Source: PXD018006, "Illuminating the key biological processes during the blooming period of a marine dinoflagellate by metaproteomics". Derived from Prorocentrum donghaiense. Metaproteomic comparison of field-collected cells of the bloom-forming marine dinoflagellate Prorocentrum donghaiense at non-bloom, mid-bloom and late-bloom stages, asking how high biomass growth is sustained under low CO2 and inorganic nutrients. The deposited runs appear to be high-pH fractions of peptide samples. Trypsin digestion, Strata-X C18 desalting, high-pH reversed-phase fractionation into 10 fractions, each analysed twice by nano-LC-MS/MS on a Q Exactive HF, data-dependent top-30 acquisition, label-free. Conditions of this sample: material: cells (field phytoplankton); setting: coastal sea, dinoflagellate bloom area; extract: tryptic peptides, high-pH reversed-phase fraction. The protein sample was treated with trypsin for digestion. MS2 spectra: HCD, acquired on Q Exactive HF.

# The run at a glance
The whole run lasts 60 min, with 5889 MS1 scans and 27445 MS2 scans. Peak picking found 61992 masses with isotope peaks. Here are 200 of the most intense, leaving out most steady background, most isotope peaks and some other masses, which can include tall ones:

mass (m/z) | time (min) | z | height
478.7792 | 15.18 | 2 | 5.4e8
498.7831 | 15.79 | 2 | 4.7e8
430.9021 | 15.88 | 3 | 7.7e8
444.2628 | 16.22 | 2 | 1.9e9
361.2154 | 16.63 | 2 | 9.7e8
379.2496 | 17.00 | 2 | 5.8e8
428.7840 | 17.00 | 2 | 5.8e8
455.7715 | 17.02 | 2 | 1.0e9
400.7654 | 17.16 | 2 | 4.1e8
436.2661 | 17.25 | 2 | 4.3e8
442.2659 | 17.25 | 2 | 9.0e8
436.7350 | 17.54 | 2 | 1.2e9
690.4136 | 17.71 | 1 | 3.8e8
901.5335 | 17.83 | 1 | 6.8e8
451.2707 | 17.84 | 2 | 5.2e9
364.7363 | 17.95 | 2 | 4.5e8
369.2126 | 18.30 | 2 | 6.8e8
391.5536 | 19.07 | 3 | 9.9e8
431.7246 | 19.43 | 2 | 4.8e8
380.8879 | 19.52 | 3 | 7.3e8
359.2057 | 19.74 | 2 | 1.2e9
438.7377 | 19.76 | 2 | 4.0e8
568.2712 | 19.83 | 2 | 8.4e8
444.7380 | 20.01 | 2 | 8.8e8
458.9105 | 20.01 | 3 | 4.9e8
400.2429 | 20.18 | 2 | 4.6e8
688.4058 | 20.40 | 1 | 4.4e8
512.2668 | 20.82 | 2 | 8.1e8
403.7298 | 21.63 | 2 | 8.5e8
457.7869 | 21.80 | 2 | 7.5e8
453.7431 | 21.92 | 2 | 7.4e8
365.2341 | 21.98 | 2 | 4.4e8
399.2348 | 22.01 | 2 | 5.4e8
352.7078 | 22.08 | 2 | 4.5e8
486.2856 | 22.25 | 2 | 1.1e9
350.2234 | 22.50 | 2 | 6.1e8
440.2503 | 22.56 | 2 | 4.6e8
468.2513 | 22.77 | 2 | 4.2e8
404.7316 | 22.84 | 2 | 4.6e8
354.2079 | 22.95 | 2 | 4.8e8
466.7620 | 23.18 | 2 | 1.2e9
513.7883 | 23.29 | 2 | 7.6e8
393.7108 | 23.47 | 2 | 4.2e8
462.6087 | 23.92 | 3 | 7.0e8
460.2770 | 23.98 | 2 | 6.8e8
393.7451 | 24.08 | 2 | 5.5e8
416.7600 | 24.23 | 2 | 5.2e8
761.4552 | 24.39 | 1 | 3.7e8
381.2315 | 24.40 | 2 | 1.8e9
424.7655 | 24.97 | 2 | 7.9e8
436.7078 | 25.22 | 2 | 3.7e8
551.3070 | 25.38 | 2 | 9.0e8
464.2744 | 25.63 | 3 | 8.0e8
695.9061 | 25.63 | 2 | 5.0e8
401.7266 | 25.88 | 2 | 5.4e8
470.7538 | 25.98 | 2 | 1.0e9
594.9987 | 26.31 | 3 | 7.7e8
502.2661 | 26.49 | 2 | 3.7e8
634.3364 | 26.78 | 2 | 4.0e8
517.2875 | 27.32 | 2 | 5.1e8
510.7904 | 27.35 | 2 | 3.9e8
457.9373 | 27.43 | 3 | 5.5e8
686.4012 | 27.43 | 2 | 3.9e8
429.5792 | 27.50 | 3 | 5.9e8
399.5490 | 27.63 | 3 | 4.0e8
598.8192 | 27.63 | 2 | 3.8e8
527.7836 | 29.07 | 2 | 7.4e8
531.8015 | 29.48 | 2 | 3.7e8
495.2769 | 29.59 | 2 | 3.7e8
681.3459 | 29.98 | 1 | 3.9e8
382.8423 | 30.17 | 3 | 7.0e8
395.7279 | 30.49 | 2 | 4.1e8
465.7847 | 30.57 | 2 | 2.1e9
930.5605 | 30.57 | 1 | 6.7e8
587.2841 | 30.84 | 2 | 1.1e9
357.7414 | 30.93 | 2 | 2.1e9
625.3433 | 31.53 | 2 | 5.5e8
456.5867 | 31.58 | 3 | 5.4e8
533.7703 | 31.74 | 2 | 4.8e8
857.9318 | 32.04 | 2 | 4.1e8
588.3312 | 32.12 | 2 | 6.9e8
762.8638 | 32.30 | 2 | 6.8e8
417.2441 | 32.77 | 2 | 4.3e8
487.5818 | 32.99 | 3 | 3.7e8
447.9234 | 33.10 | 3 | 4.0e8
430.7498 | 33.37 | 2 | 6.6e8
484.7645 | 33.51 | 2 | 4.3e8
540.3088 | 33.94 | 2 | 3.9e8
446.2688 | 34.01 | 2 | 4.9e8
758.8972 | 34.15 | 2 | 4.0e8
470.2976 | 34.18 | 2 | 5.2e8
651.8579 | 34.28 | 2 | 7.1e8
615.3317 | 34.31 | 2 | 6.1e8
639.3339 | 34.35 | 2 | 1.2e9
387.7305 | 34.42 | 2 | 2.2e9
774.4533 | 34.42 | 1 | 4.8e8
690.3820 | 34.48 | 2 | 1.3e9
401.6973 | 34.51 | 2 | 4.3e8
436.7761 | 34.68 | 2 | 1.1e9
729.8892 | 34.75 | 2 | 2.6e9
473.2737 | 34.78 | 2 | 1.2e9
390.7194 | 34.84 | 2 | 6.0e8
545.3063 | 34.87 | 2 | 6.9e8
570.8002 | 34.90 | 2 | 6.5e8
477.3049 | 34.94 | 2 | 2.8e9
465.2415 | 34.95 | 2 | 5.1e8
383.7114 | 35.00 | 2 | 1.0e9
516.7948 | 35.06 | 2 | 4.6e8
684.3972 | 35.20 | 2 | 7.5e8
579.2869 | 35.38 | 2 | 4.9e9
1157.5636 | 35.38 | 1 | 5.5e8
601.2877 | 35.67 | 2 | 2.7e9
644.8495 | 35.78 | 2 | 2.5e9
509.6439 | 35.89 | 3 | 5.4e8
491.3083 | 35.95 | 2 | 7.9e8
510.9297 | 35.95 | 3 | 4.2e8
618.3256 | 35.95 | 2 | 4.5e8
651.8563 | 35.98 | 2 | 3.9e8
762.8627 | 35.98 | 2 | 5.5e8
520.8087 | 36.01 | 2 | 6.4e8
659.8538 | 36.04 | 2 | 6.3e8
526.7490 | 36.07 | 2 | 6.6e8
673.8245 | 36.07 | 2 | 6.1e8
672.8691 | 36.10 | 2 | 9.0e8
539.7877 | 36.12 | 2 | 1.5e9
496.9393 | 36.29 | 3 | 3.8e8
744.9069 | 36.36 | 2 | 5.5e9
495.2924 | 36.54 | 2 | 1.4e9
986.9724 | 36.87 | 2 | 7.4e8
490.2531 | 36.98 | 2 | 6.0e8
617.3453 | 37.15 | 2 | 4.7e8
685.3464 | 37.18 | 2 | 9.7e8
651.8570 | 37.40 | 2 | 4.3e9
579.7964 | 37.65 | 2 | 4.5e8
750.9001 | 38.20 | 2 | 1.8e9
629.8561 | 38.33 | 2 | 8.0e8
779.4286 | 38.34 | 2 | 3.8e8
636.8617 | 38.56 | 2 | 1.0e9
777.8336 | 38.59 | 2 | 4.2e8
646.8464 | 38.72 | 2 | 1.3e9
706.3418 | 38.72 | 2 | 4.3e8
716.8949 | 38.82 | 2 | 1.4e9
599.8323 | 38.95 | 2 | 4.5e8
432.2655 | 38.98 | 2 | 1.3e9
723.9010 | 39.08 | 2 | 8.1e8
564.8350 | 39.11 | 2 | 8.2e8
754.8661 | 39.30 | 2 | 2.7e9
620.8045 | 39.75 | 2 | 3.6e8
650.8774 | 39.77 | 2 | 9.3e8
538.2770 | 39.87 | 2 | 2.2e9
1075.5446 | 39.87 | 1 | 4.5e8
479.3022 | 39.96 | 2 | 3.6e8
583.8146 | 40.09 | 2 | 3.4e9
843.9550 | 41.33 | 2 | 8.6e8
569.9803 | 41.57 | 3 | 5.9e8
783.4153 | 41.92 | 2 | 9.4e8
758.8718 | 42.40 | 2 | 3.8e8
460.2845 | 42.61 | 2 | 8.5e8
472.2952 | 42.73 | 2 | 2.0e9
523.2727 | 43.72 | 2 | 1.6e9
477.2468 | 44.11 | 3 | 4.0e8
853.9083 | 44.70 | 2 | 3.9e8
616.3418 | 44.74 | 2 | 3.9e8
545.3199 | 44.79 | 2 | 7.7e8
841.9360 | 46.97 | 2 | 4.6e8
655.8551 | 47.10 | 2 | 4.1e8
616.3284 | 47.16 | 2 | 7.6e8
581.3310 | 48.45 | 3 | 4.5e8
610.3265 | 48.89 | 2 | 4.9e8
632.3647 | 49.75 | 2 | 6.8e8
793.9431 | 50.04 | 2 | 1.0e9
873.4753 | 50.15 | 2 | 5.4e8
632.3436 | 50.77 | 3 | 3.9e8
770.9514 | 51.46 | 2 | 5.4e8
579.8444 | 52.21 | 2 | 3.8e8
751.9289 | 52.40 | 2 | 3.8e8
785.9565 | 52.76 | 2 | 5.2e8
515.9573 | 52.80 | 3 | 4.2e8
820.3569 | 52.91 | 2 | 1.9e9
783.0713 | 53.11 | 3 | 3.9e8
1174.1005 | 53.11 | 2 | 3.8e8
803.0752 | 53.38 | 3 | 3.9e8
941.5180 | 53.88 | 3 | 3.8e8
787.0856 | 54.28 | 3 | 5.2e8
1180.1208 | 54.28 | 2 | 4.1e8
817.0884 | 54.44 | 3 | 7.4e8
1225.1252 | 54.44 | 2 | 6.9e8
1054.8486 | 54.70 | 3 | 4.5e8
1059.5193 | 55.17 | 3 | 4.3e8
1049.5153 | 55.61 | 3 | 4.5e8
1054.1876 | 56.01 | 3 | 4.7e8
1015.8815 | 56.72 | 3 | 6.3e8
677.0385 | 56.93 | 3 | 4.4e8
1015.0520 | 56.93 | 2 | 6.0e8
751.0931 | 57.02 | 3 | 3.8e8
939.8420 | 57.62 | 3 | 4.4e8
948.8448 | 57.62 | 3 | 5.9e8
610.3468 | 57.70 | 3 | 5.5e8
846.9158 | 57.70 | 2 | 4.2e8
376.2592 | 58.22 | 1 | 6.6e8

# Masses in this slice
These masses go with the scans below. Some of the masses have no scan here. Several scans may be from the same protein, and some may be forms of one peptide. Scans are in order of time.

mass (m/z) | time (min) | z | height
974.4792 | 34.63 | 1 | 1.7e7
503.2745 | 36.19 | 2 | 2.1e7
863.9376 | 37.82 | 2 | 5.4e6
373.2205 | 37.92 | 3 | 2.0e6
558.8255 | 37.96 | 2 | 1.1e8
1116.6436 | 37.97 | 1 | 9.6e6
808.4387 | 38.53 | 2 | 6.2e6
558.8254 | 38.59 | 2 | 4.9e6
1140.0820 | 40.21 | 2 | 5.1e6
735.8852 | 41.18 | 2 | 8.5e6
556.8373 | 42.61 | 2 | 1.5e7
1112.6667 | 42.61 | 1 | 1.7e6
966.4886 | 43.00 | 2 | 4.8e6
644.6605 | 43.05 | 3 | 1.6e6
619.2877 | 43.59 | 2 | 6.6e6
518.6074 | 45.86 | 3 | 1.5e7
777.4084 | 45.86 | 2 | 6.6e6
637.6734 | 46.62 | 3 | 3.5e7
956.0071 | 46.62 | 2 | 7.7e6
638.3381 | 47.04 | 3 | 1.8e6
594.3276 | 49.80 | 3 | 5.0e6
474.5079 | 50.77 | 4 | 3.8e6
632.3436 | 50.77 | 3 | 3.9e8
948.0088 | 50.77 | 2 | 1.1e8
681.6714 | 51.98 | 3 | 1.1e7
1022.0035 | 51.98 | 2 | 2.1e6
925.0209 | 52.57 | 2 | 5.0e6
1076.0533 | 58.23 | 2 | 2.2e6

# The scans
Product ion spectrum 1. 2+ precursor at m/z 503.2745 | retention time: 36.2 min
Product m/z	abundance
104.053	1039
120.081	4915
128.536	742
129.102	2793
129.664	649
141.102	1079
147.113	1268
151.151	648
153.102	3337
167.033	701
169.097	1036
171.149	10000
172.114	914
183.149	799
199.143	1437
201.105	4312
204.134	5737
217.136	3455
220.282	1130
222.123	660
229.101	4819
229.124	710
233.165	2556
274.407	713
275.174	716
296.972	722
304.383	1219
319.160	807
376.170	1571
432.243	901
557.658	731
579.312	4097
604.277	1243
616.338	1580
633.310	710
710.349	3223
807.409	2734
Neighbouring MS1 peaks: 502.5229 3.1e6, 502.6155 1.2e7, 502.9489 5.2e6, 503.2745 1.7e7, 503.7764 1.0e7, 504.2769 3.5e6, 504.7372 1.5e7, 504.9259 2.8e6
Potential peptides:
1. VVPMFLDGK	0.99
Peak annotations: 171.149 (a2+) | 204.134 (y2+) | 120.081 (immonium F) | 229.101 (int(PM)) | 201.105 (int(PM-CO)) | 579.312 (y5+) | 710.349 (y6+) | 129.102 (y1-H2O+) | 807.409 (y7+) | 376.170 (int(PMF)) | 199.143 (b2+) | 147.113 (y1+) | 604.277 (int(PMFLD)) | 104.053 (immonium M) | 432.243 (y4+) | 319.160 (y3+)

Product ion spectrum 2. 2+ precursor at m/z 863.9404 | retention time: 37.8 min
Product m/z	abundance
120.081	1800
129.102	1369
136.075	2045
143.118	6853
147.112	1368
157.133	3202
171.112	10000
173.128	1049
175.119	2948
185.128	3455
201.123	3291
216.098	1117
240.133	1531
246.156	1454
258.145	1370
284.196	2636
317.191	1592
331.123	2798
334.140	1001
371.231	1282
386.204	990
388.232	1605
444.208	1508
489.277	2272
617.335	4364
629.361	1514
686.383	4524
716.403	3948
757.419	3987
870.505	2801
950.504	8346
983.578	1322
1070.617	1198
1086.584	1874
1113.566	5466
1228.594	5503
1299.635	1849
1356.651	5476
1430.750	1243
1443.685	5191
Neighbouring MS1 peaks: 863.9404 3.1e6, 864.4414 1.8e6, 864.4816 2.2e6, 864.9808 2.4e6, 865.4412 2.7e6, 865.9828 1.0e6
Potential peptides:
1. AVLSGADYSLMQTAAAR at M+2	0.99
Peak annotations: 171.112 (b2+) | 143.118 (a2+) | 617.335 (y6+) | 175.119 (y1+) | 331.123 (int(SGAD)) | 284.196 (b3+) | 489.277 (y5+) | 136.075 (immonium Y) | 388.232 (y4+) | 317.191 (y3+) | 240.133 (int(LSG-H2O)) | 246.156 (y2+) | 258.145 (int(LSG)) | 371.231 (b4+) | 216.098 (int(SGA))

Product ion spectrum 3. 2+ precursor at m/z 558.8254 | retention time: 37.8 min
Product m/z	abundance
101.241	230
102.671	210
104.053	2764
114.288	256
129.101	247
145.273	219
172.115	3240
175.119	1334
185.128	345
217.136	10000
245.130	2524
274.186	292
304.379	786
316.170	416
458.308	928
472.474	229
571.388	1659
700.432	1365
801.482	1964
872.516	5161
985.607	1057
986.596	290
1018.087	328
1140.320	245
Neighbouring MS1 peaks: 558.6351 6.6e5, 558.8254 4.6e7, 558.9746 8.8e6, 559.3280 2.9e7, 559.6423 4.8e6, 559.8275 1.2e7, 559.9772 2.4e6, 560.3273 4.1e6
Potential peptides:
1. MLATELAIVR	0.99
Peak annotations: 217.136 (a2+) | 872.516 (y8+) | 104.053 (immonium M) | 245.130 (b2+) | 801.482 (y7+) | 571.388 (y5+) | 700.432 (y6+) | 175.119 (y1+) | 985.607 (y9+) | 458.308 (y4+) | 316.170 (b3+) | 185.128 (int(LA)) | 274.186 (y2+)

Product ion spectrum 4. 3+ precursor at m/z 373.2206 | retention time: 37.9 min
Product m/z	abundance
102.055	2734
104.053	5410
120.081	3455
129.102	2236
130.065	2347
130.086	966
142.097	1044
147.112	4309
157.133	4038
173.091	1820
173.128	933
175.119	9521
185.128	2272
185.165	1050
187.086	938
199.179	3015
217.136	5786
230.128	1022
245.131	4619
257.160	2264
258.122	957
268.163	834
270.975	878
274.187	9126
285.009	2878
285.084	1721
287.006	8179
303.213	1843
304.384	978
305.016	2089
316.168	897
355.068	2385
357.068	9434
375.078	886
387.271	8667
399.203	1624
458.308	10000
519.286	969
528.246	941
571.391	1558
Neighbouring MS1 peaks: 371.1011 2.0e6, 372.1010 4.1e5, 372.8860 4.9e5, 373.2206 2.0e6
Potential peptides:
1. MLATELAIVR at M+1	0.99
Peak annotations: 458.308 (y4+) | 175.119 (y1+) | 274.187 (y2+) | 387.271 (y3+) | 217.136 (a2+) | 104.053 (immonium M) | 245.131 (b2+) | 157.133 (int(LA-CO)) | 102.055 (immonium E) | 185.128 (int(LA)) | 257.160 (y2-NH3+) | 173.091 (int(AT)) | 399.203 (b4-H2O+) | 571.391 (y5+) | 528.246 (b5-H2O+) | 316.168 (b3+)

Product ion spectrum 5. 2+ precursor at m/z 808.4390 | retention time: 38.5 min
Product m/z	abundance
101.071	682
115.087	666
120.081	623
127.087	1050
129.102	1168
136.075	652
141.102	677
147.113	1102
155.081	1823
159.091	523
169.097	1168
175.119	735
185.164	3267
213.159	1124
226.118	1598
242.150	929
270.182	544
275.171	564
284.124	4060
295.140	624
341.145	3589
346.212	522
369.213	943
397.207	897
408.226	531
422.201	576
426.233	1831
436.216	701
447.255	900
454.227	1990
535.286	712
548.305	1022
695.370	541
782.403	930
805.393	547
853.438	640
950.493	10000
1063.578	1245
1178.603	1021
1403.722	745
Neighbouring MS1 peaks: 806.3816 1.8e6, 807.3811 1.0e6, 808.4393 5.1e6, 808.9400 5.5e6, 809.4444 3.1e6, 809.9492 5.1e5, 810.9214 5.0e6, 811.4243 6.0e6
Potential peptides:
1. LVGPADLPASFTTAQK	0.99
Peak annotations: 950.493 (y9+) | 284.124 (int(PAD)) | 341.145 (int(GPAD)) | 185.164 (a2+) | 155.081 (int(GP)) | 226.118 (int(GPA)) | 1063.578 (y10+) | 129.102 (y1-H2O+) | 169.097 (int(PA)) | 213.159 (b2+) | 147.113 (y1+) | 127.087 (int(GP-CO)) | 548.305 (y5+) | 1178.603 (y11+) | 369.213 (int(LPAS)) | 782.403 (y7+) | 447.255 (y4+) | 397.207 (int(PADL)) | 1403.722 (y14+) | 535.286 (b6-H2O+) | 101.071 (immonium Q) | 141.102 (int(PA-CO)) | 853.438 (y8+) | 120.081 (immonium F) | 275.171 (y2+) | 270.182 (b3+) | 695.370 (y6+) | 346.212 (y3+)

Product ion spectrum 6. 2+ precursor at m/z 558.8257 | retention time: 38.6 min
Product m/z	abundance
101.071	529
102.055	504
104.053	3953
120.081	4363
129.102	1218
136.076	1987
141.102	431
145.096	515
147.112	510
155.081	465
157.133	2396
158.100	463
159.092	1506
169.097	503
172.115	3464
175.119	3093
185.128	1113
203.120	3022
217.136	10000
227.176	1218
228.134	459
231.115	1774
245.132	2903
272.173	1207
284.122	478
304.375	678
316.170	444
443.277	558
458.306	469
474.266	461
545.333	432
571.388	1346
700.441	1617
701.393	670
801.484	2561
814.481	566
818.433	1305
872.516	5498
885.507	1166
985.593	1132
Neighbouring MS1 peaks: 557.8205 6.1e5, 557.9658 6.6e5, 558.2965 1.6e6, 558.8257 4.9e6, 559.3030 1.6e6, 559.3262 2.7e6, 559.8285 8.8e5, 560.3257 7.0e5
Same precursor as scan 3. Recurring here: that scan's b3+, y1+, y4+, y5+, y6+, y7+, y8+ and y9+.
Potential peptides:
1. MLATELAIVR	0.99
Peak annotations: 217.136 (a2+) | 872.516 (y8+) | 104.053 (immonium M) | 175.119 (y1+) | 245.132 (b2+) | 801.484 (y7+) | 157.133 (int(LA-CO)) | 700.441 (y6+) | 571.388 (y5+) | 985.593 (y9+) | 185.128 (int(LA)) | 102.055 (immonium E) | 458.306 (y4+) | 316.170 (b3+)

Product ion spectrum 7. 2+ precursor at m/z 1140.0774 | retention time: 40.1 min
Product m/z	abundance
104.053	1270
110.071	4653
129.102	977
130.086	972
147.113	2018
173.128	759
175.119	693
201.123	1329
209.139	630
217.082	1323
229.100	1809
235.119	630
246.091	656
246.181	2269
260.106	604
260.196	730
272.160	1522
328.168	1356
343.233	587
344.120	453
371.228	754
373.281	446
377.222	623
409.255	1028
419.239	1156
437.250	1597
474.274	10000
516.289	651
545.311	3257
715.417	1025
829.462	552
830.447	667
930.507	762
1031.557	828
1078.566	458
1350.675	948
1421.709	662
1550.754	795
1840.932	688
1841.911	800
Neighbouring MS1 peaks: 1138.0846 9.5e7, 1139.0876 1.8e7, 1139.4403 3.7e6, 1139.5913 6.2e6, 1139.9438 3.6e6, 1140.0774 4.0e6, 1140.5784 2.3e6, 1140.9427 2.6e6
Potential peptides: no confident match

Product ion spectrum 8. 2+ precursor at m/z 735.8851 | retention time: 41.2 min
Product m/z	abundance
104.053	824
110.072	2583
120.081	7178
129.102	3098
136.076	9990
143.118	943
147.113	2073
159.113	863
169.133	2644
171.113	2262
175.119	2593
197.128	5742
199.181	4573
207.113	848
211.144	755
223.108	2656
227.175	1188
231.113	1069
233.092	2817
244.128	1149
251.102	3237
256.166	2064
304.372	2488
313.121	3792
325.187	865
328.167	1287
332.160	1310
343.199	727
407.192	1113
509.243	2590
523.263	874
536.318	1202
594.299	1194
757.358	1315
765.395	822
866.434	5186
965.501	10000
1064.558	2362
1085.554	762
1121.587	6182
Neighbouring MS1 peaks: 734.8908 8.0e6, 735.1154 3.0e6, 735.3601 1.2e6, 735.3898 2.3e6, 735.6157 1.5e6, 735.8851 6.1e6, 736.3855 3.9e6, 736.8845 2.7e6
Potential peptides:
1. YSVGVVTNDIFTR	0.99
Peak annotations: 965.501 (y8+) | 136.076 (immonium Y) | 120.081 (immonium F) | 1121.587 (y10+) | 866.434 (y7+) | 251.102 (b2+) | 233.092 (b2-H2O+) | 223.108 (a2+) | 175.119 (y1+) | 256.166 (int(VGV)) | 332.160 (b3-H2O+) | 536.318 (y4+) | 244.128 (int(SVG)) | 407.192 (b4+) | 765.395 (y6+) | 343.199 (int(SVGV))

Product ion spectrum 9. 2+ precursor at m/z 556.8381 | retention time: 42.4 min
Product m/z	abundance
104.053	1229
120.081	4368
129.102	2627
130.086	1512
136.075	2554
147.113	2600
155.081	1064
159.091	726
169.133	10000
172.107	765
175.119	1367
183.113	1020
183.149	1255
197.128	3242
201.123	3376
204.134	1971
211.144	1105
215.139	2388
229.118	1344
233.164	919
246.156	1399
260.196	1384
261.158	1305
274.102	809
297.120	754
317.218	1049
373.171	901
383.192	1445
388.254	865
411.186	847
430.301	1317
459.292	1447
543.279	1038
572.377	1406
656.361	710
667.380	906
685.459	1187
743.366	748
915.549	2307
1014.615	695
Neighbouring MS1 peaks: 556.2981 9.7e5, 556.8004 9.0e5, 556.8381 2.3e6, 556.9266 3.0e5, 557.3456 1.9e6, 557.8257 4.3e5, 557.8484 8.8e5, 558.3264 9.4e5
Potential peptides:
1. QADILIAALGK	0.99
Peak annotations: 129.102 (y1-H2O+) | 147.113 (y1+) | 204.134 (y2+) | 130.086 (y1-NH3+) | 459.292 (y5+) | 572.377 (y6+) | 685.459 (y7+) | 317.218 (y3+) | 388.254 (y4+) | 411.186 (b4-NH3+) | 172.107 (a2+) | 297.120 (b3-H2O+)

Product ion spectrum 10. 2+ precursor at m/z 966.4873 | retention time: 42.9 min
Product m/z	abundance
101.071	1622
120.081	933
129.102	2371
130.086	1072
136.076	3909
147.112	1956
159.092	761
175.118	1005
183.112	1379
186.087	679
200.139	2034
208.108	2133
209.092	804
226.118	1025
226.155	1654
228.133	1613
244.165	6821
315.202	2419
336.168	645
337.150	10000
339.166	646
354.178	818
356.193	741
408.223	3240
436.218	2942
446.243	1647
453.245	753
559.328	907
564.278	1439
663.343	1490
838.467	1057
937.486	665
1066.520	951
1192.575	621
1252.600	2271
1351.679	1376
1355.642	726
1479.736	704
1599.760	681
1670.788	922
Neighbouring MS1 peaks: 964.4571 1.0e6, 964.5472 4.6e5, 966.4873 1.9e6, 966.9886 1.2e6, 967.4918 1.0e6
Potential peptides:
1. QPQVQVWENTYIMAPK	0.99
Peak annotations: 337.150 (b3-NH3+) | 244.165 (y2+) | 136.076 (immonium Y) | 436.218 (b4-NH3+) | 315.202 (y3+) | 129.102 (y1-H2O+) | 1252.600 (y10+) | 208.108 (b2-H2O+) | 200.139 (int(QV-CO)) | 147.112 (y1+) | 226.155 (y2-H2O+) | 446.243 (y4+) | 101.071 (a1+) | 228.133 (int(QV)) | 663.343 (b6-NH3+) | 564.278 (b5-NH3+) | 1351.679 (y11+) | 130.086 (y1-NH3+) | 226.118 (b2+) | 1066.520 (y9+) | 1670.788 (b14-H2O+) | 559.328 (y5+) | 354.178 (b3+) | 209.092 (b2-NH3+) | 159.092 (immonium W) | 453.245 (b4+) | 356.193 (int(QVQ)) | 1355.642 (b11-H2O+) | 1479.736 (y12+) | 1599.760 (b13-H2O+) | 937.486 (y8+) | 336.168 (b3-H2O+) | 1192.575 (b10-H2O+)

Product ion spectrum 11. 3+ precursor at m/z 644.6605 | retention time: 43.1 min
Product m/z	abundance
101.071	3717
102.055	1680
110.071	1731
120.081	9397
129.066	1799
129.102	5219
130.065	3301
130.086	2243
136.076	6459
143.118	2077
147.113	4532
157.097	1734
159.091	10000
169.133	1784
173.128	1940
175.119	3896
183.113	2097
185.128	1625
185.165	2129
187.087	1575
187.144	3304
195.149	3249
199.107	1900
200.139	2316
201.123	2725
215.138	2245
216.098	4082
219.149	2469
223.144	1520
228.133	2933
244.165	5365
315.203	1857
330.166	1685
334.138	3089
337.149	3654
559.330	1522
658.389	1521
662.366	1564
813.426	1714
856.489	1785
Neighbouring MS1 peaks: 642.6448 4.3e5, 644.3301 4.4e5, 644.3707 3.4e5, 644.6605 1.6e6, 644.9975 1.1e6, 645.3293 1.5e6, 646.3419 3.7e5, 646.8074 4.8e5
The same neutral mass as scan 10, at another charge and at about the same time. Shared peaks include that scan's y1+, y2+, y3+ and y5+.
Potential peptides:
1. QPQVQVWENTYIMAPK	0.90
Peak annotations: 159.091 (immonium W) | 136.076 (immonium Y) | 244.165 (y2+) | 129.102 (y1-H2O+) | 147.113 (y1+) | 101.071 (a1+) | 337.149 (b3-NH3+) | 130.086 (y1-NH3+) | 315.203 (y3+) | 102.055 (immonium E) | 662.366 (b6-H2O+) | 559.330 (y5+)

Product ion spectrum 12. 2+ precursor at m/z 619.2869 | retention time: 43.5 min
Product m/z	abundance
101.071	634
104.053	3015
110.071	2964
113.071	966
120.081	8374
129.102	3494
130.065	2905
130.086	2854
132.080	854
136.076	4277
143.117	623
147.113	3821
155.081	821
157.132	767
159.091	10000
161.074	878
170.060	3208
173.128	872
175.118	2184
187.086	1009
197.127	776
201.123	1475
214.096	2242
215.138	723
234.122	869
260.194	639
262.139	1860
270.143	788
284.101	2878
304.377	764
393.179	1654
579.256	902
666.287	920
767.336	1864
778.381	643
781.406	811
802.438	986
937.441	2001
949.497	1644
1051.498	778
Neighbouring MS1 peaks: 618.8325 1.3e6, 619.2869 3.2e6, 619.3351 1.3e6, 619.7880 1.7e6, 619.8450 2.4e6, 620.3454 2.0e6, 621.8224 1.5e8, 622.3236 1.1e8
Potential peptides:
1. WNGLTSWMDK	0.99
Peak annotations: 159.091 (immonium W) | 147.113 (y1+) | 129.102 (y1-H2O+) | 104.053 (immonium M) | 284.101 (b2-NH3+) | 130.086 (y1-NH3+) | 937.441 (y8+) | 767.336 (y6+) | 262.139 (y2+) | 393.179 (y3+) | 666.287 (y5+) | 579.256 (y4+) | 197.127 (int(LT-H2O)) | 215.138 (int(LT))

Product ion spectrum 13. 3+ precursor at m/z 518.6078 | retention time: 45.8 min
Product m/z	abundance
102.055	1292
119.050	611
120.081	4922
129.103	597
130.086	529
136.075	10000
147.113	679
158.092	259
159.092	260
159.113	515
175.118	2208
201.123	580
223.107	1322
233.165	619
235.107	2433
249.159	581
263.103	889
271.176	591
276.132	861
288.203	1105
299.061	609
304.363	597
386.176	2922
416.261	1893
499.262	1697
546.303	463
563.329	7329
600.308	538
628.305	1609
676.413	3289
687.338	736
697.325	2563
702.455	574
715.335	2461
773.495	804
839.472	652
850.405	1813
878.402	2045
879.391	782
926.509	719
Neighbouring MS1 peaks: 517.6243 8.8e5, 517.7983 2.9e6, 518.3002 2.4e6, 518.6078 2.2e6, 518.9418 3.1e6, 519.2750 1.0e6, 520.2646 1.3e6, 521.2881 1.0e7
Potential peptides:
1. RNDLESYIFQIR	0.99
Peak annotations: 136.075 (immonium Y) | 563.329 (y4+) | 120.081 (immonium F) | 676.413 (y5+) | 386.176 (b3+) | 697.325 (b6-H2O+) | 715.335 (b6+) | 175.118 (y1+) | 878.402 (b7+) | 416.261 (y3+) | 850.405 (a7+) | 499.262 (b4+) | 628.305 (b5+) | 102.055 (immonium E) | 288.203 (y2+) | 276.132 (int(FQ)) | 687.338 (a6+) | 926.509 (y7+) | 839.472 (y6+) | 271.176 (y2-NH3+) | 600.308 (a5+) | 546.303 (y4-NH3+) | 158.092 (y1-NH3+)

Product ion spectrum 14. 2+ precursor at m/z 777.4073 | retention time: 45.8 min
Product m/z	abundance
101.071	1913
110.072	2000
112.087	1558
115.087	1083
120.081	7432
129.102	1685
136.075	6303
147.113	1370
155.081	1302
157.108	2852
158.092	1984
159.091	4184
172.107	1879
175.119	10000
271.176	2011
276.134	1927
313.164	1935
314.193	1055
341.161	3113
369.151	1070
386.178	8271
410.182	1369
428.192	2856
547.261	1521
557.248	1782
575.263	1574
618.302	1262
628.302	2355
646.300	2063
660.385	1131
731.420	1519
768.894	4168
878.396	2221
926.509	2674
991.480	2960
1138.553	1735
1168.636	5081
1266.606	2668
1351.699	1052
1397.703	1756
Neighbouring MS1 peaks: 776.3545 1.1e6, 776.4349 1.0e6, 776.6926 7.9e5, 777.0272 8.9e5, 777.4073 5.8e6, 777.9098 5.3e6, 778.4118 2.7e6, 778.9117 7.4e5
The same neutral mass as scan 13, in a different charge state and at about the same time. Shared peaks include that scan's b3+, b5+, b7+, y1+ and y7+.
Potential peptides:
1. RNDLESYIFQIR	0.99
Peak annotations: 175.119 (y1+) | 386.178 (b3+) | 120.081 (immonium F) | 136.075 (immonium Y) | 1168.636 (y9+) | 768.894 (precursor-NH3++) | 991.480 (b8+) | 157.108 (y1-H2O+) | 926.509 (y7+) | 1266.606 (b10+) | 628.302 (b5+) | 878.396 (b7+) | 271.176 (y2-NH3+) | 158.092 (y1-NH3+) | 276.134 (int(FQ)) | 101.071 (immonium Q) | 1397.703 (y11+) | 1138.553 (b9+) | 112.087 (immonium R-NH3) | 369.151 (b3-NH3+)

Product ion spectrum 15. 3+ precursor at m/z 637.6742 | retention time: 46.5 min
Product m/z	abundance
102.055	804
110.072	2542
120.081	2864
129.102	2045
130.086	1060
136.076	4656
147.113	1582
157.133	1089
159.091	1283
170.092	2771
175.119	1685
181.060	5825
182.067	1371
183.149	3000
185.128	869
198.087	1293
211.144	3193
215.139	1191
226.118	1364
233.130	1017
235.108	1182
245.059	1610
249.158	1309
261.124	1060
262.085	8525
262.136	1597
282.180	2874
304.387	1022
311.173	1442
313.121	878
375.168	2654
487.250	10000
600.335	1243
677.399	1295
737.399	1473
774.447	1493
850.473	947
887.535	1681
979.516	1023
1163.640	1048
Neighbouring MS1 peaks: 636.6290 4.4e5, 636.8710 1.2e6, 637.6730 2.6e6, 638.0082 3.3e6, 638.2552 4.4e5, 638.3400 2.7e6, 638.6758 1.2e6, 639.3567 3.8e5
Potential peptides:
1. NM(+15.99)LYPLALELHIPQDK	0.99
Peak annotations: 487.250 (y4+) | 262.085 (b2+) | 136.076 (immonium Y) | 211.144 (int(PL)) | 183.149 (int(PL-CO)) | 282.180 (int(PLA)) | 375.168 (b3+) | 110.072 (immonium H) | 129.102 (y1-H2O+) | 245.059 (b2-NH3+) | 262.136 (y2+) | 147.113 (y1+) | 737.399 (y6+) | 311.173 (b3-CH4SO+) | 226.118 (int(PQ)) | 198.087 (b2-CH4SO+) | 600.335 (y5+) | 157.133 (int(LA-CO)) | 130.086 (y1-NH3+) | 261.124 (int(M(+15.99)L)) | 1163.640 (y10+) | 979.516 (y8+) | 233.130 (int(M(+15.99)L-CO)) | 850.473 (y7+) | 185.128 (int(LA)) | 102.055 (immonium E)

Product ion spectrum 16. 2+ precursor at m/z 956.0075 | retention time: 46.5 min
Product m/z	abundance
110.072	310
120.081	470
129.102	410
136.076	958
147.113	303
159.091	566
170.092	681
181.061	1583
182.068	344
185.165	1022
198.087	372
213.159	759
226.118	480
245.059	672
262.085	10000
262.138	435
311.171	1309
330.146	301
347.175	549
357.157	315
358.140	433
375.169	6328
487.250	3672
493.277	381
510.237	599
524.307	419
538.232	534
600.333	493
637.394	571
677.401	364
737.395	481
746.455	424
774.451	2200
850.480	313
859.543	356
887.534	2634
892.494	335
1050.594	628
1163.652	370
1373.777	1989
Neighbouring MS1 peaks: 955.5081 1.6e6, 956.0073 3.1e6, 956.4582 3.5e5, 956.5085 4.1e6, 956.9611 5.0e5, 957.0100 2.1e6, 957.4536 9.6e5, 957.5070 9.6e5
The same neutral mass as scan 15, in a different charge state and at about the same time. The peaks in common include scan 15's b3+, y1+, y2+, y4+, y5+, y6+, y7+ and y10+.
Potential peptides:
1. NM(+15.99)LYPLALELHIPQDK	0.99
Peak annotations: 262.085 (b2+) | 375.169 (b3+) | 487.250 (y4+) | 1373.777 (y12+) | 311.171 (b3-CH4SO+) | 136.076 (immonium Y) | 245.059 (b2-NH3+) | 510.237 (a4+) | 637.394 (int(PLALEL)) | 347.175 (a3+) | 538.232 (b4+) | 600.333 (y5+) | 737.395 (y6+) | 226.118 (int(PQ)) | 262.138 (y2+) | 358.140 (b3-NH3+) | 524.307 (int(PLALE)) | 129.102 (y1-H2O+) | 493.277 (int(LELH)) | 198.087 (b2-CH4SO+) | 1163.652 (y10+) | 357.157 (b3-H2O+) | 850.480 (y7+) | 110.072 (immonium H) | 147.113 (y1+)

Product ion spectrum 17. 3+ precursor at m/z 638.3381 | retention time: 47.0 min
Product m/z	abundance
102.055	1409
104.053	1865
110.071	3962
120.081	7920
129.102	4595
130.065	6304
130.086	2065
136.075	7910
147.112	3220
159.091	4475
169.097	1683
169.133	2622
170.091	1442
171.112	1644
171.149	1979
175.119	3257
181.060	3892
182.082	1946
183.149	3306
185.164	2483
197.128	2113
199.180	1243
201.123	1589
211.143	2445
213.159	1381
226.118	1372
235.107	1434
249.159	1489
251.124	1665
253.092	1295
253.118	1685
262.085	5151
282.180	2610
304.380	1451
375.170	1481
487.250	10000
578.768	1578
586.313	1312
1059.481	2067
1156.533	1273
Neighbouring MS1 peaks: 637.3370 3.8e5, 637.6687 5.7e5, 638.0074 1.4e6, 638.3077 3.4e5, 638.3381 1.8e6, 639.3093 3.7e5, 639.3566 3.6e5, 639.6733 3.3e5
Potential peptides:
1. NM(+15.99)LYPLALELHIPQDK at M+2	0.45
2. none of these	0.55
Peak annotations: 487.250 (y4+) | 136.075 (immonium Y) | 262.085 (b2+) | 129.102 (y1-H2O+) | 110.071 (immonium H) | 147.112 (y1+) | 282.180 (int(PLA)) | 130.086 (y1-NH3+) | 104.053 (immonium M) | 375.170 (b3+) | 102.055 (immonium E)

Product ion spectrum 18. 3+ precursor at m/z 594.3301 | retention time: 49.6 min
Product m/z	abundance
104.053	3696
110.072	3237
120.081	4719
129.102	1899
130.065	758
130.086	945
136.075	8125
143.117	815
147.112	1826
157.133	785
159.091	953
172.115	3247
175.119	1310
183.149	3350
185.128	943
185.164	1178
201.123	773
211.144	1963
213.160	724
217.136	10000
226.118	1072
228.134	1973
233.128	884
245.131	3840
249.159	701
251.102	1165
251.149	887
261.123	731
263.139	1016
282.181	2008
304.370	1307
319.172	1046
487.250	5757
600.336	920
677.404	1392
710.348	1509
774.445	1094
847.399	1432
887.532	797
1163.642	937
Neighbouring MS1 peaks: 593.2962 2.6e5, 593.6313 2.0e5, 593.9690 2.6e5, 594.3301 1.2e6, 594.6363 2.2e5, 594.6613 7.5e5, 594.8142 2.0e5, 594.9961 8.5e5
Relative to scan 16, this peptide measures about 130.03 Da lighter. The peaks in common include that scan's y1+, y4+, y5+ and y10+. Shifted by that mass: that scan's b3+ to 245.131 (b2+ here).
Potential peptides:
1. MLYPLALELHIPQDK	0.80
2. none of these	0.20
Peak annotations: 217.136 (a2+) | 136.075 (immonium Y) | 487.250 (y4+) | 245.131 (b2+) | 104.053 (immonium M) | 183.149 (int(PL-CO)) | 110.072 (immonium H) | 282.181 (int(PLA)) | 211.144 (int(PL)) | 129.102 (y1-H2O+) | 147.112 (y1+) | 226.118 (int(PQ)) | 130.086 (y1-NH3+) | 185.128 (int(LA)) | 1163.642 (y10+) | 600.336 (y5+) | 251.149 (int(LH)) | 233.128 (int(YP-CO)) | 157.133 (int(LA-CO)) | 261.123 (int(YP))

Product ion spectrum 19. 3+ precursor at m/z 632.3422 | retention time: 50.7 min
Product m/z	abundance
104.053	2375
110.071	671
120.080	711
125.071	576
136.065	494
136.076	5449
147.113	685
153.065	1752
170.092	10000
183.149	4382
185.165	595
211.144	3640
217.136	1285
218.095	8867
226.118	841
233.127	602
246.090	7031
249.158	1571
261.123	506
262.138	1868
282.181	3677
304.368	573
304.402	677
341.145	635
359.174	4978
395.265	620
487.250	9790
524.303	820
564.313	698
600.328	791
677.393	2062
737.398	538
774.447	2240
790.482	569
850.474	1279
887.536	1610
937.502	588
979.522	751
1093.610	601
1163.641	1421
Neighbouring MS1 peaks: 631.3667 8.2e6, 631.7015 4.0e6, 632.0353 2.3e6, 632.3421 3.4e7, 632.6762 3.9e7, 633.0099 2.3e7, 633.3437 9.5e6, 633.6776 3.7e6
Compared with scan 16, the neutral mass is about 16.00 Da lighter. Recurring here: scan 16's y1+, y2+, y4+, y5+, y6+, y7+ and y10+. Shifted by that mass: scan 16's b2+ to 246.090, b3+ to 359.174.
Potential peptides:
1. NMLYPLALELHIPQDK	0.99
Peak annotations: 487.250 (y4+) | 218.095 (a2+) | 246.090 (b2+) | 136.076 (immonium Y) | 359.174 (b3+) | 183.149 (int(PL-CO)) | 282.181 (int(PLA)) | 211.144 (int(PL)) | 104.053 (immonium M) | 262.138 (y2+) | 1163.641 (y10+) | 850.474 (y7+) | 226.118 (int(PQ)) | 600.328 (y5+) | 979.522 (y8+) | 147.113 (y1+) | 110.071 (immonium H) | 341.145 (int(PQD)) | 395.265 (int(PLAL)) | 233.127 (int(YP-CO)) | 737.398 (y6+) | 261.123 (int(YP))

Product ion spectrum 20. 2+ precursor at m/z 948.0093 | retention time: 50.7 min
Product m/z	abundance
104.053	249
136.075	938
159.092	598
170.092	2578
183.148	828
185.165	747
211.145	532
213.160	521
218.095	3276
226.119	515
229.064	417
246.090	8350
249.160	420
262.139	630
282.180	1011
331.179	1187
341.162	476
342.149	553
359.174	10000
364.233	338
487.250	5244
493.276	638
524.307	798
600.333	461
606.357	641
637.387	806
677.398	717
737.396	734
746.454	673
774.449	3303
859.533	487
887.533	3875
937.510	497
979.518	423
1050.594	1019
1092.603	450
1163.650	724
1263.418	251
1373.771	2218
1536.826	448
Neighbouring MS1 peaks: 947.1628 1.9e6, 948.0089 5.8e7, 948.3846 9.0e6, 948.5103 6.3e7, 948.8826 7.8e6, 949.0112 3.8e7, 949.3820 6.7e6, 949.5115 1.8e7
The same neutral mass as scan 19, at another charge and at about the same time. Shared peaks include scan 19's b2+, b3+, y2+, y4+, y5+, y6+, y8+ and y10+.
Potential peptides:
1. NMLYPLALELHIPQDK	0.99
Peak annotations: 359.174 (b3+) | 246.090 (b2+) | 487.250 (y4+) | 218.095 (a2+) | 1373.771 (y12+) | 331.179 (a3+) | 282.180 (int(PLA)) | 136.075 (immonium Y) | 183.148 (int(PL-CO)) | 637.387 (int(PLALEL)) | 524.307 (int(PLALE)) | 737.396 (y6+) | 1163.650 (y10+) | 493.276 (int(LELH)) | 262.139 (y2+) | 342.149 (b3-NH3+) | 211.145 (int(PL)) | 226.119 (int(PQ)) | 341.162 (b3-H2O+) | 600.333 (y5+) | 1092.603 (y9+) | 1536.826 (y13+) | 979.518 (y8+) | 229.064 (b2-NH3+) | 364.233 (int(LHI)) | 104.053 (immonium M)

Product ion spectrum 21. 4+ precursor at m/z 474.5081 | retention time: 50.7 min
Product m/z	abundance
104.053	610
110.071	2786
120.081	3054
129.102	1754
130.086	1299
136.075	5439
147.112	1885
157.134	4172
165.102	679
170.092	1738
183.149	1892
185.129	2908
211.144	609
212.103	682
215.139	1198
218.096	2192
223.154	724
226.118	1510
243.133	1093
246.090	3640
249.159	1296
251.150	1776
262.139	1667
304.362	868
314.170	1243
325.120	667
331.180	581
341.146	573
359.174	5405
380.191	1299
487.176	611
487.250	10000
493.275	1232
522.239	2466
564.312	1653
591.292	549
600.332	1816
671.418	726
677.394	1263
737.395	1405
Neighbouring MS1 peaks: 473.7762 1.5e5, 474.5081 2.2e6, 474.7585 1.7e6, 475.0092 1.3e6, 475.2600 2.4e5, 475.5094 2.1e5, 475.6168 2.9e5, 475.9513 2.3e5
Same neutral mass as scan 20, in a different charge state and at about the same time. Recurring here: scan 20's b2+, b3+, y2+, y4+, y5+ and y6+.
Potential peptides:
1. NMLYPLALELHIPQDK	0.99
Peak annotations: 487.250 (y4+) | 136.075 (immonium Y) | 359.174 (b3+) | 157.134 (int(LA-CO)) | 246.090 (b2+) | 185.129 (int(LA)) | 110.071 (immonium H) | 522.239 (b4+) | 218.096 (a2+) | 183.149 (int(PL-CO)) | 147.112 (y1+) | 600.332 (y5+) | 251.150 (int(LH)) | 129.102 (y1-H2O+) | 262.139 (y2+) | 226.118 (int(PQ)) | 737.395 (y6+) | 130.086 (y1-NH3+) | 380.191 (int(ELH)) | 314.170 (int(ALE)) | 493.275 (int(LELH)) | 215.139 (int(LE-CO)) | 243.133 (int(LE)) | 223.154 (int(LH-CO)) | 104.053 (immonium M) | 211.144 (int(PL)) | 331.180 (a3+) | 341.146 (int(PQD))

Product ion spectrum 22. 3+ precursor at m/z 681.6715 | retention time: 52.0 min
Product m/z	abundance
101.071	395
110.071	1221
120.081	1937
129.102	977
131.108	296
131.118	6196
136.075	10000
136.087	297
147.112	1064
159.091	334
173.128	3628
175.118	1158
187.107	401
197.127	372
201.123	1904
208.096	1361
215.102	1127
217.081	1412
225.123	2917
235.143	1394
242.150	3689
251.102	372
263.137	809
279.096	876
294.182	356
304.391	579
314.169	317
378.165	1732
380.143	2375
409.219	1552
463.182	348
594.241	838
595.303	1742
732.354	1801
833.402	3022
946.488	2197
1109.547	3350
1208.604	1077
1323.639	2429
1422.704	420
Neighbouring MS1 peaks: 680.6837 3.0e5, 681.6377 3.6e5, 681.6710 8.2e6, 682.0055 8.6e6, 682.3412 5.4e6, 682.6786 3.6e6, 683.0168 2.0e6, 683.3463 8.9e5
Potential peptides:
1. LQTDYVDVYLTHWSFR	0.99
Peak annotations: 136.075 (immonium Y) | 242.150 (b2+) | 1109.547 (y8+) | 833.402 (y6+) | 225.123 (b2-NH3+) | 1323.639 (y10+) | 380.143 (int(TDY)) | 946.488 (y7+) | 120.081 (immonium F) | 732.354 (y5+) | 595.303 (y4+) | 378.165 (int(DYV)) | 409.219 (y3+) | 217.081 (int(TD)) | 235.143 (int(YV-CO)) | 110.071 (immonium H) | 175.118 (y1+) | 215.102 (int(VD)) | 1208.604 (y9+) | 279.096 (int(DY)) | 263.137 (int(YV)) | 1422.704 (y11+) | 187.107 (int(VD-CO)) | 101.071 (immonium Q) | 251.102 (int(DY-CO)) | 159.091 (immonium W) | 314.169 (int(VDV))

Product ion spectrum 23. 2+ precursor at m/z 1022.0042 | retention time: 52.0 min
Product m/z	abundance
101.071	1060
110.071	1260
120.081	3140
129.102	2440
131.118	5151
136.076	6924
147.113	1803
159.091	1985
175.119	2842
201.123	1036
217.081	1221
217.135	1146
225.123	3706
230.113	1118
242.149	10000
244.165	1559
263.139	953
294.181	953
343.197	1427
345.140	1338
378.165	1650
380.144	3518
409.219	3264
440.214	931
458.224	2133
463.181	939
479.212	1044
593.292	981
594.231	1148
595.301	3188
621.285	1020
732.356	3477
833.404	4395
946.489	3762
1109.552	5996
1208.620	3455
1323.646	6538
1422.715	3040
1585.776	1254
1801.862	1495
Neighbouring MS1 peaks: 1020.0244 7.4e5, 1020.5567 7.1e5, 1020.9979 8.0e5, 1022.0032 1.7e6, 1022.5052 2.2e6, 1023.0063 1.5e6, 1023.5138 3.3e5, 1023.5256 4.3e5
Same neutral mass as scan 22, at another charge and at about the same time. Shared peaks include scan 22's y4+, y5+, y6+, y7+, y8+, y9+, y10+ and y11+.
Potential peptides:
1. LQTDYVDVYLTHWSFR	0.99
Peak annotations: 242.149 (b2+) | 136.076 (immonium Y) | 1323.646 (y10+) | 1109.552 (y8+) | 833.404 (y6+) | 946.489 (y7+) | 225.123 (b2-NH3+) | 380.144 (int(TDY)) | 732.356 (y5+) | 1208.620 (y9+) | 409.219 (y3+) | 595.301 (y4+) | 120.081 (immonium F) | 1422.715 (y11+) | 175.119 (y1+) | 458.224 (b4+) | 159.091 (immonium W) | 378.165 (int(DYV)) | 1801.862 (y14+) | 343.197 (b3+) | 345.140 (int(QTD)) | 110.071 (immonium H) | 1585.776 (y12+) | 217.081 (int(TD)) | 230.113 (int(QT)) | 101.071 (immonium Q) | 479.212 (int(TDYV)) | 621.285 (b5+) | 593.292 (a5+) | 263.139 (int(YV)) | 440.214 (b4-H2O+)

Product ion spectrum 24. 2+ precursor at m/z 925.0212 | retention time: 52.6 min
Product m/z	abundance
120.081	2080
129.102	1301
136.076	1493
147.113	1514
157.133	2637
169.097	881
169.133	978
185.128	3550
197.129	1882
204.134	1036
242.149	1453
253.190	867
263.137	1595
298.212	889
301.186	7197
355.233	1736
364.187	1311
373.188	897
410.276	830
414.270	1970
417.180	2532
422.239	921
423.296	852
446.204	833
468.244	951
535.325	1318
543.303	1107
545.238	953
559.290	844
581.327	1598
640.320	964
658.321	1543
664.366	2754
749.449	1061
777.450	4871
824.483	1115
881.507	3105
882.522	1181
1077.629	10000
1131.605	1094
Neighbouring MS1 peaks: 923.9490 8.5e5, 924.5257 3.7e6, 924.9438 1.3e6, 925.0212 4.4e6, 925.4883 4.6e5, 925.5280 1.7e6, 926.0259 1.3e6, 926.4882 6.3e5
Potential peptides:
1. AILGMDGLPVGPALELPGK at M+1	0.99
Peak annotations: 1077.629 (y11+) | 301.186 (y3+) | 185.128 (b2+) | 881.507 (y9+) | 157.133 (a2+) | 417.180 (int(LGMD)) | 414.270 (y4+) | 197.129 (int(PV)) | 355.233 (b4+) | 658.321 (b7+) | 147.113 (y1+) | 535.325 (int(PVGPAL)) | 129.102 (y1-H2O+) | 824.483 (y8+) | 204.134 (y2+) | 169.133 (int(PV-CO)) | 422.239 (int(PVGPA)) | 298.212 (b3+) | 169.097 (int(PA))

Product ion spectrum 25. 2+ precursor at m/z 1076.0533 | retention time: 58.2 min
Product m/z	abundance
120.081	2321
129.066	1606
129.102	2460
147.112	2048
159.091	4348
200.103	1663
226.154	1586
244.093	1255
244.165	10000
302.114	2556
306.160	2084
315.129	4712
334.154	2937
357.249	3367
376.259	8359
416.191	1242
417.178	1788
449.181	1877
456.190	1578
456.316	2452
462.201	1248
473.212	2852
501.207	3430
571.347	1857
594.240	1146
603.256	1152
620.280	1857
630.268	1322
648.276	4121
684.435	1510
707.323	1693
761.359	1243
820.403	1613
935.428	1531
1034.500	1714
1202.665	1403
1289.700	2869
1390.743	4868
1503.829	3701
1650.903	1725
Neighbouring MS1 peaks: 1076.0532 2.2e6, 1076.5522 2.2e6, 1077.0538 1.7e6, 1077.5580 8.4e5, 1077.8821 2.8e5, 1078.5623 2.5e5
Potential peptides:
1. AGADWFITSFQ(+0.98)EILDVLPK	0.95
Peak annotations: 244.165 (y2+) | 1390.743 (y12+) | 315.129 (b4+) | 159.091 (immonium W) | 648.276 (b6+) | 1503.829 (y13+) | 501.207 (b5+) | 357.249 (y3+) | 334.154 (int(WF)) | 1289.700 (y11+) | 473.212 (a5+) | 302.114 (int(DW)) | 129.102 (y1-H2O+) | 456.316 (y4+) | 120.081 (immonium F) | 306.160 (int(WF-CO)) | 147.112 (y1+) | 449.181 (int(DWF)) | 571.347 (y5+) | 620.280 (a6+) | 1650.903 (y14+) | 200.103 (b3+) | 129.066 (b2+) | 226.154 (y2-H2O+) | 1202.665 (y10+) | 630.268 (b6-H2O+) | 244.093 (int(GAD)) | 761.359 (b7+)

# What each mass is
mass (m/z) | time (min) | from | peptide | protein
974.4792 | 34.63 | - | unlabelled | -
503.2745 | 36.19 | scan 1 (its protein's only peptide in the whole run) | VVPMFLDGK | Aldehyde dehydrogenase domain-containing protein (A0ABN9WWG6) (rests on one peptide)
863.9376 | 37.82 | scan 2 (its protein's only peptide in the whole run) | AVLSGADYSLMQTAAAR at M+2 | Uncharacterized protein (A0ABN9WG24) (rests on one peptide)
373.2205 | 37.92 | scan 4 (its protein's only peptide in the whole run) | MLATELAIVR at M+1 | Uncharacterized protein (A0ABN9XD92) (rests on one peptide)
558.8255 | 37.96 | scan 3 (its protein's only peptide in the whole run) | MLATELAIVR | Uncharacterized protein (A0ABN9XD92) (rests on one peptide)
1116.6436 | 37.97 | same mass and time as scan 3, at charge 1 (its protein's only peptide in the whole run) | MLATELAIVR | Uncharacterized protein (A0ABN9XD92) (rests on one peptide)
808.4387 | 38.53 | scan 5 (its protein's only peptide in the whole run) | LVGPADLPASFTTAQK | Uncharacterized protein (A0ABN9T2K6) (rests on one peptide)
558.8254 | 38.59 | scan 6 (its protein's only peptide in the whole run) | MLATELAIVR | Uncharacterized protein (A0ABN9XD92) (rests on one peptide)
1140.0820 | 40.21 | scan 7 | unlabelled | -
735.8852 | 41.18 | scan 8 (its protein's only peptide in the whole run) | YSVGVVTNDIFTR | CobW/HypB/UreG nucleotide-binding domain-containing protein (A0ABN9TTX6) (rests on one peptide)
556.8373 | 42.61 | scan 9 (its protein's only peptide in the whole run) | QADILIAALGK | Methenyltetrahydrofolate cyclohydrolase (A0ABN9V3E1) (rests on one peptide)
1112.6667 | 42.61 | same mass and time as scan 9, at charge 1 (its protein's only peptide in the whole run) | QADILIAALGK | Methenyltetrahydrofolate cyclohydrolase (A0ABN9V3E1) (rests on one peptide)
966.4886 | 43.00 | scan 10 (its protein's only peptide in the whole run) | QPQVQVWENTYIMAPK | Dynein light chain (A0ABN9YAJ3) (rests on one peptide)
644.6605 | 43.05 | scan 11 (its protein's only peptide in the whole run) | QPQVQVWENTYIMAPK | Dynein light chain (A0ABN9YAJ3) (rests on one peptide)
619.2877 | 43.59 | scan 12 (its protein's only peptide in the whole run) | WNGLTSWMDK | WW domain-containing protein (A0ABN9Y0Z6) (rests on one peptide)
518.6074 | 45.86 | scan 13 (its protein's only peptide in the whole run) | RNDLESYIFQIR | Heat shock protein 70 (A0ABN9XKM0) (rests on one peptide)
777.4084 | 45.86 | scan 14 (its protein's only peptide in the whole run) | RNDLESYIFQIR | Heat shock protein 70 (A0ABN9XKM0) (rests on one peptide)
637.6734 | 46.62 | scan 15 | NM(+15.99)LYPLALELHIPQDK | phosphoserine phosphatase (A0ABN9T8E8)
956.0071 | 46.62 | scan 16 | NM(+15.99)LYPLALELHIPQDK | phosphoserine phosphatase (A0ABN9T8E8)
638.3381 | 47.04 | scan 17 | NM(+15.99)LYPLALELHIPQDK at M+2 (only a guess) | phosphoserine phosphatase (A0ABN9T8E8), if the peptide is right
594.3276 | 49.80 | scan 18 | MLYPLALELHIPQDK (uncertain) | phosphoserine phosphatase (A0ABN9T8E8), if the peptide is right
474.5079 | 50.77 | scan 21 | NMLYPLALELHIPQDK | phosphoserine phosphatase (A0ABN9T8E8)
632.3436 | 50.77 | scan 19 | NMLYPLALELHIPQDK | phosphoserine phosphatase (A0ABN9T8E8)
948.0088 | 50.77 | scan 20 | NMLYPLALELHIPQDK | phosphoserine phosphatase (A0ABN9T8E8)
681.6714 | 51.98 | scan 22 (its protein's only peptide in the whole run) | LQTDYVDVYLTHWSFR | NADP-dependent oxidoreductase domain-containing protein (A0ABN9TK53) (rests on one peptide)
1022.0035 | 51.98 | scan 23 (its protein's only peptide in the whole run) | LQTDYVDVYLTHWSFR | NADP-dependent oxidoreductase domain-containing protein (A0ABN9TK53) (rests on one peptide)
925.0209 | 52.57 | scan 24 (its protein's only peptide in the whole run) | AILGMDGLPVGPALELPGK at M+1 | RRM domain-containing protein (A0ABN9VSJ7) (rests on one peptide)
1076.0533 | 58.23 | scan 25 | AGADWFITSFQ(+0.98)EILDVLPK | phosphoserine phosphatase (A0ABN9T8E8)

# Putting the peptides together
- Scans 15, 16, 19, 20, 21 and 25: 2 peptides of phosphoserine phosphatase (PCOR1329_LOCUS36583, A0ABN9T8E8, Prorocentrum cordatum). These scans cover residues 183-198 and 278-296 of its 631 residues. Scans 17 and 18 may belong here too.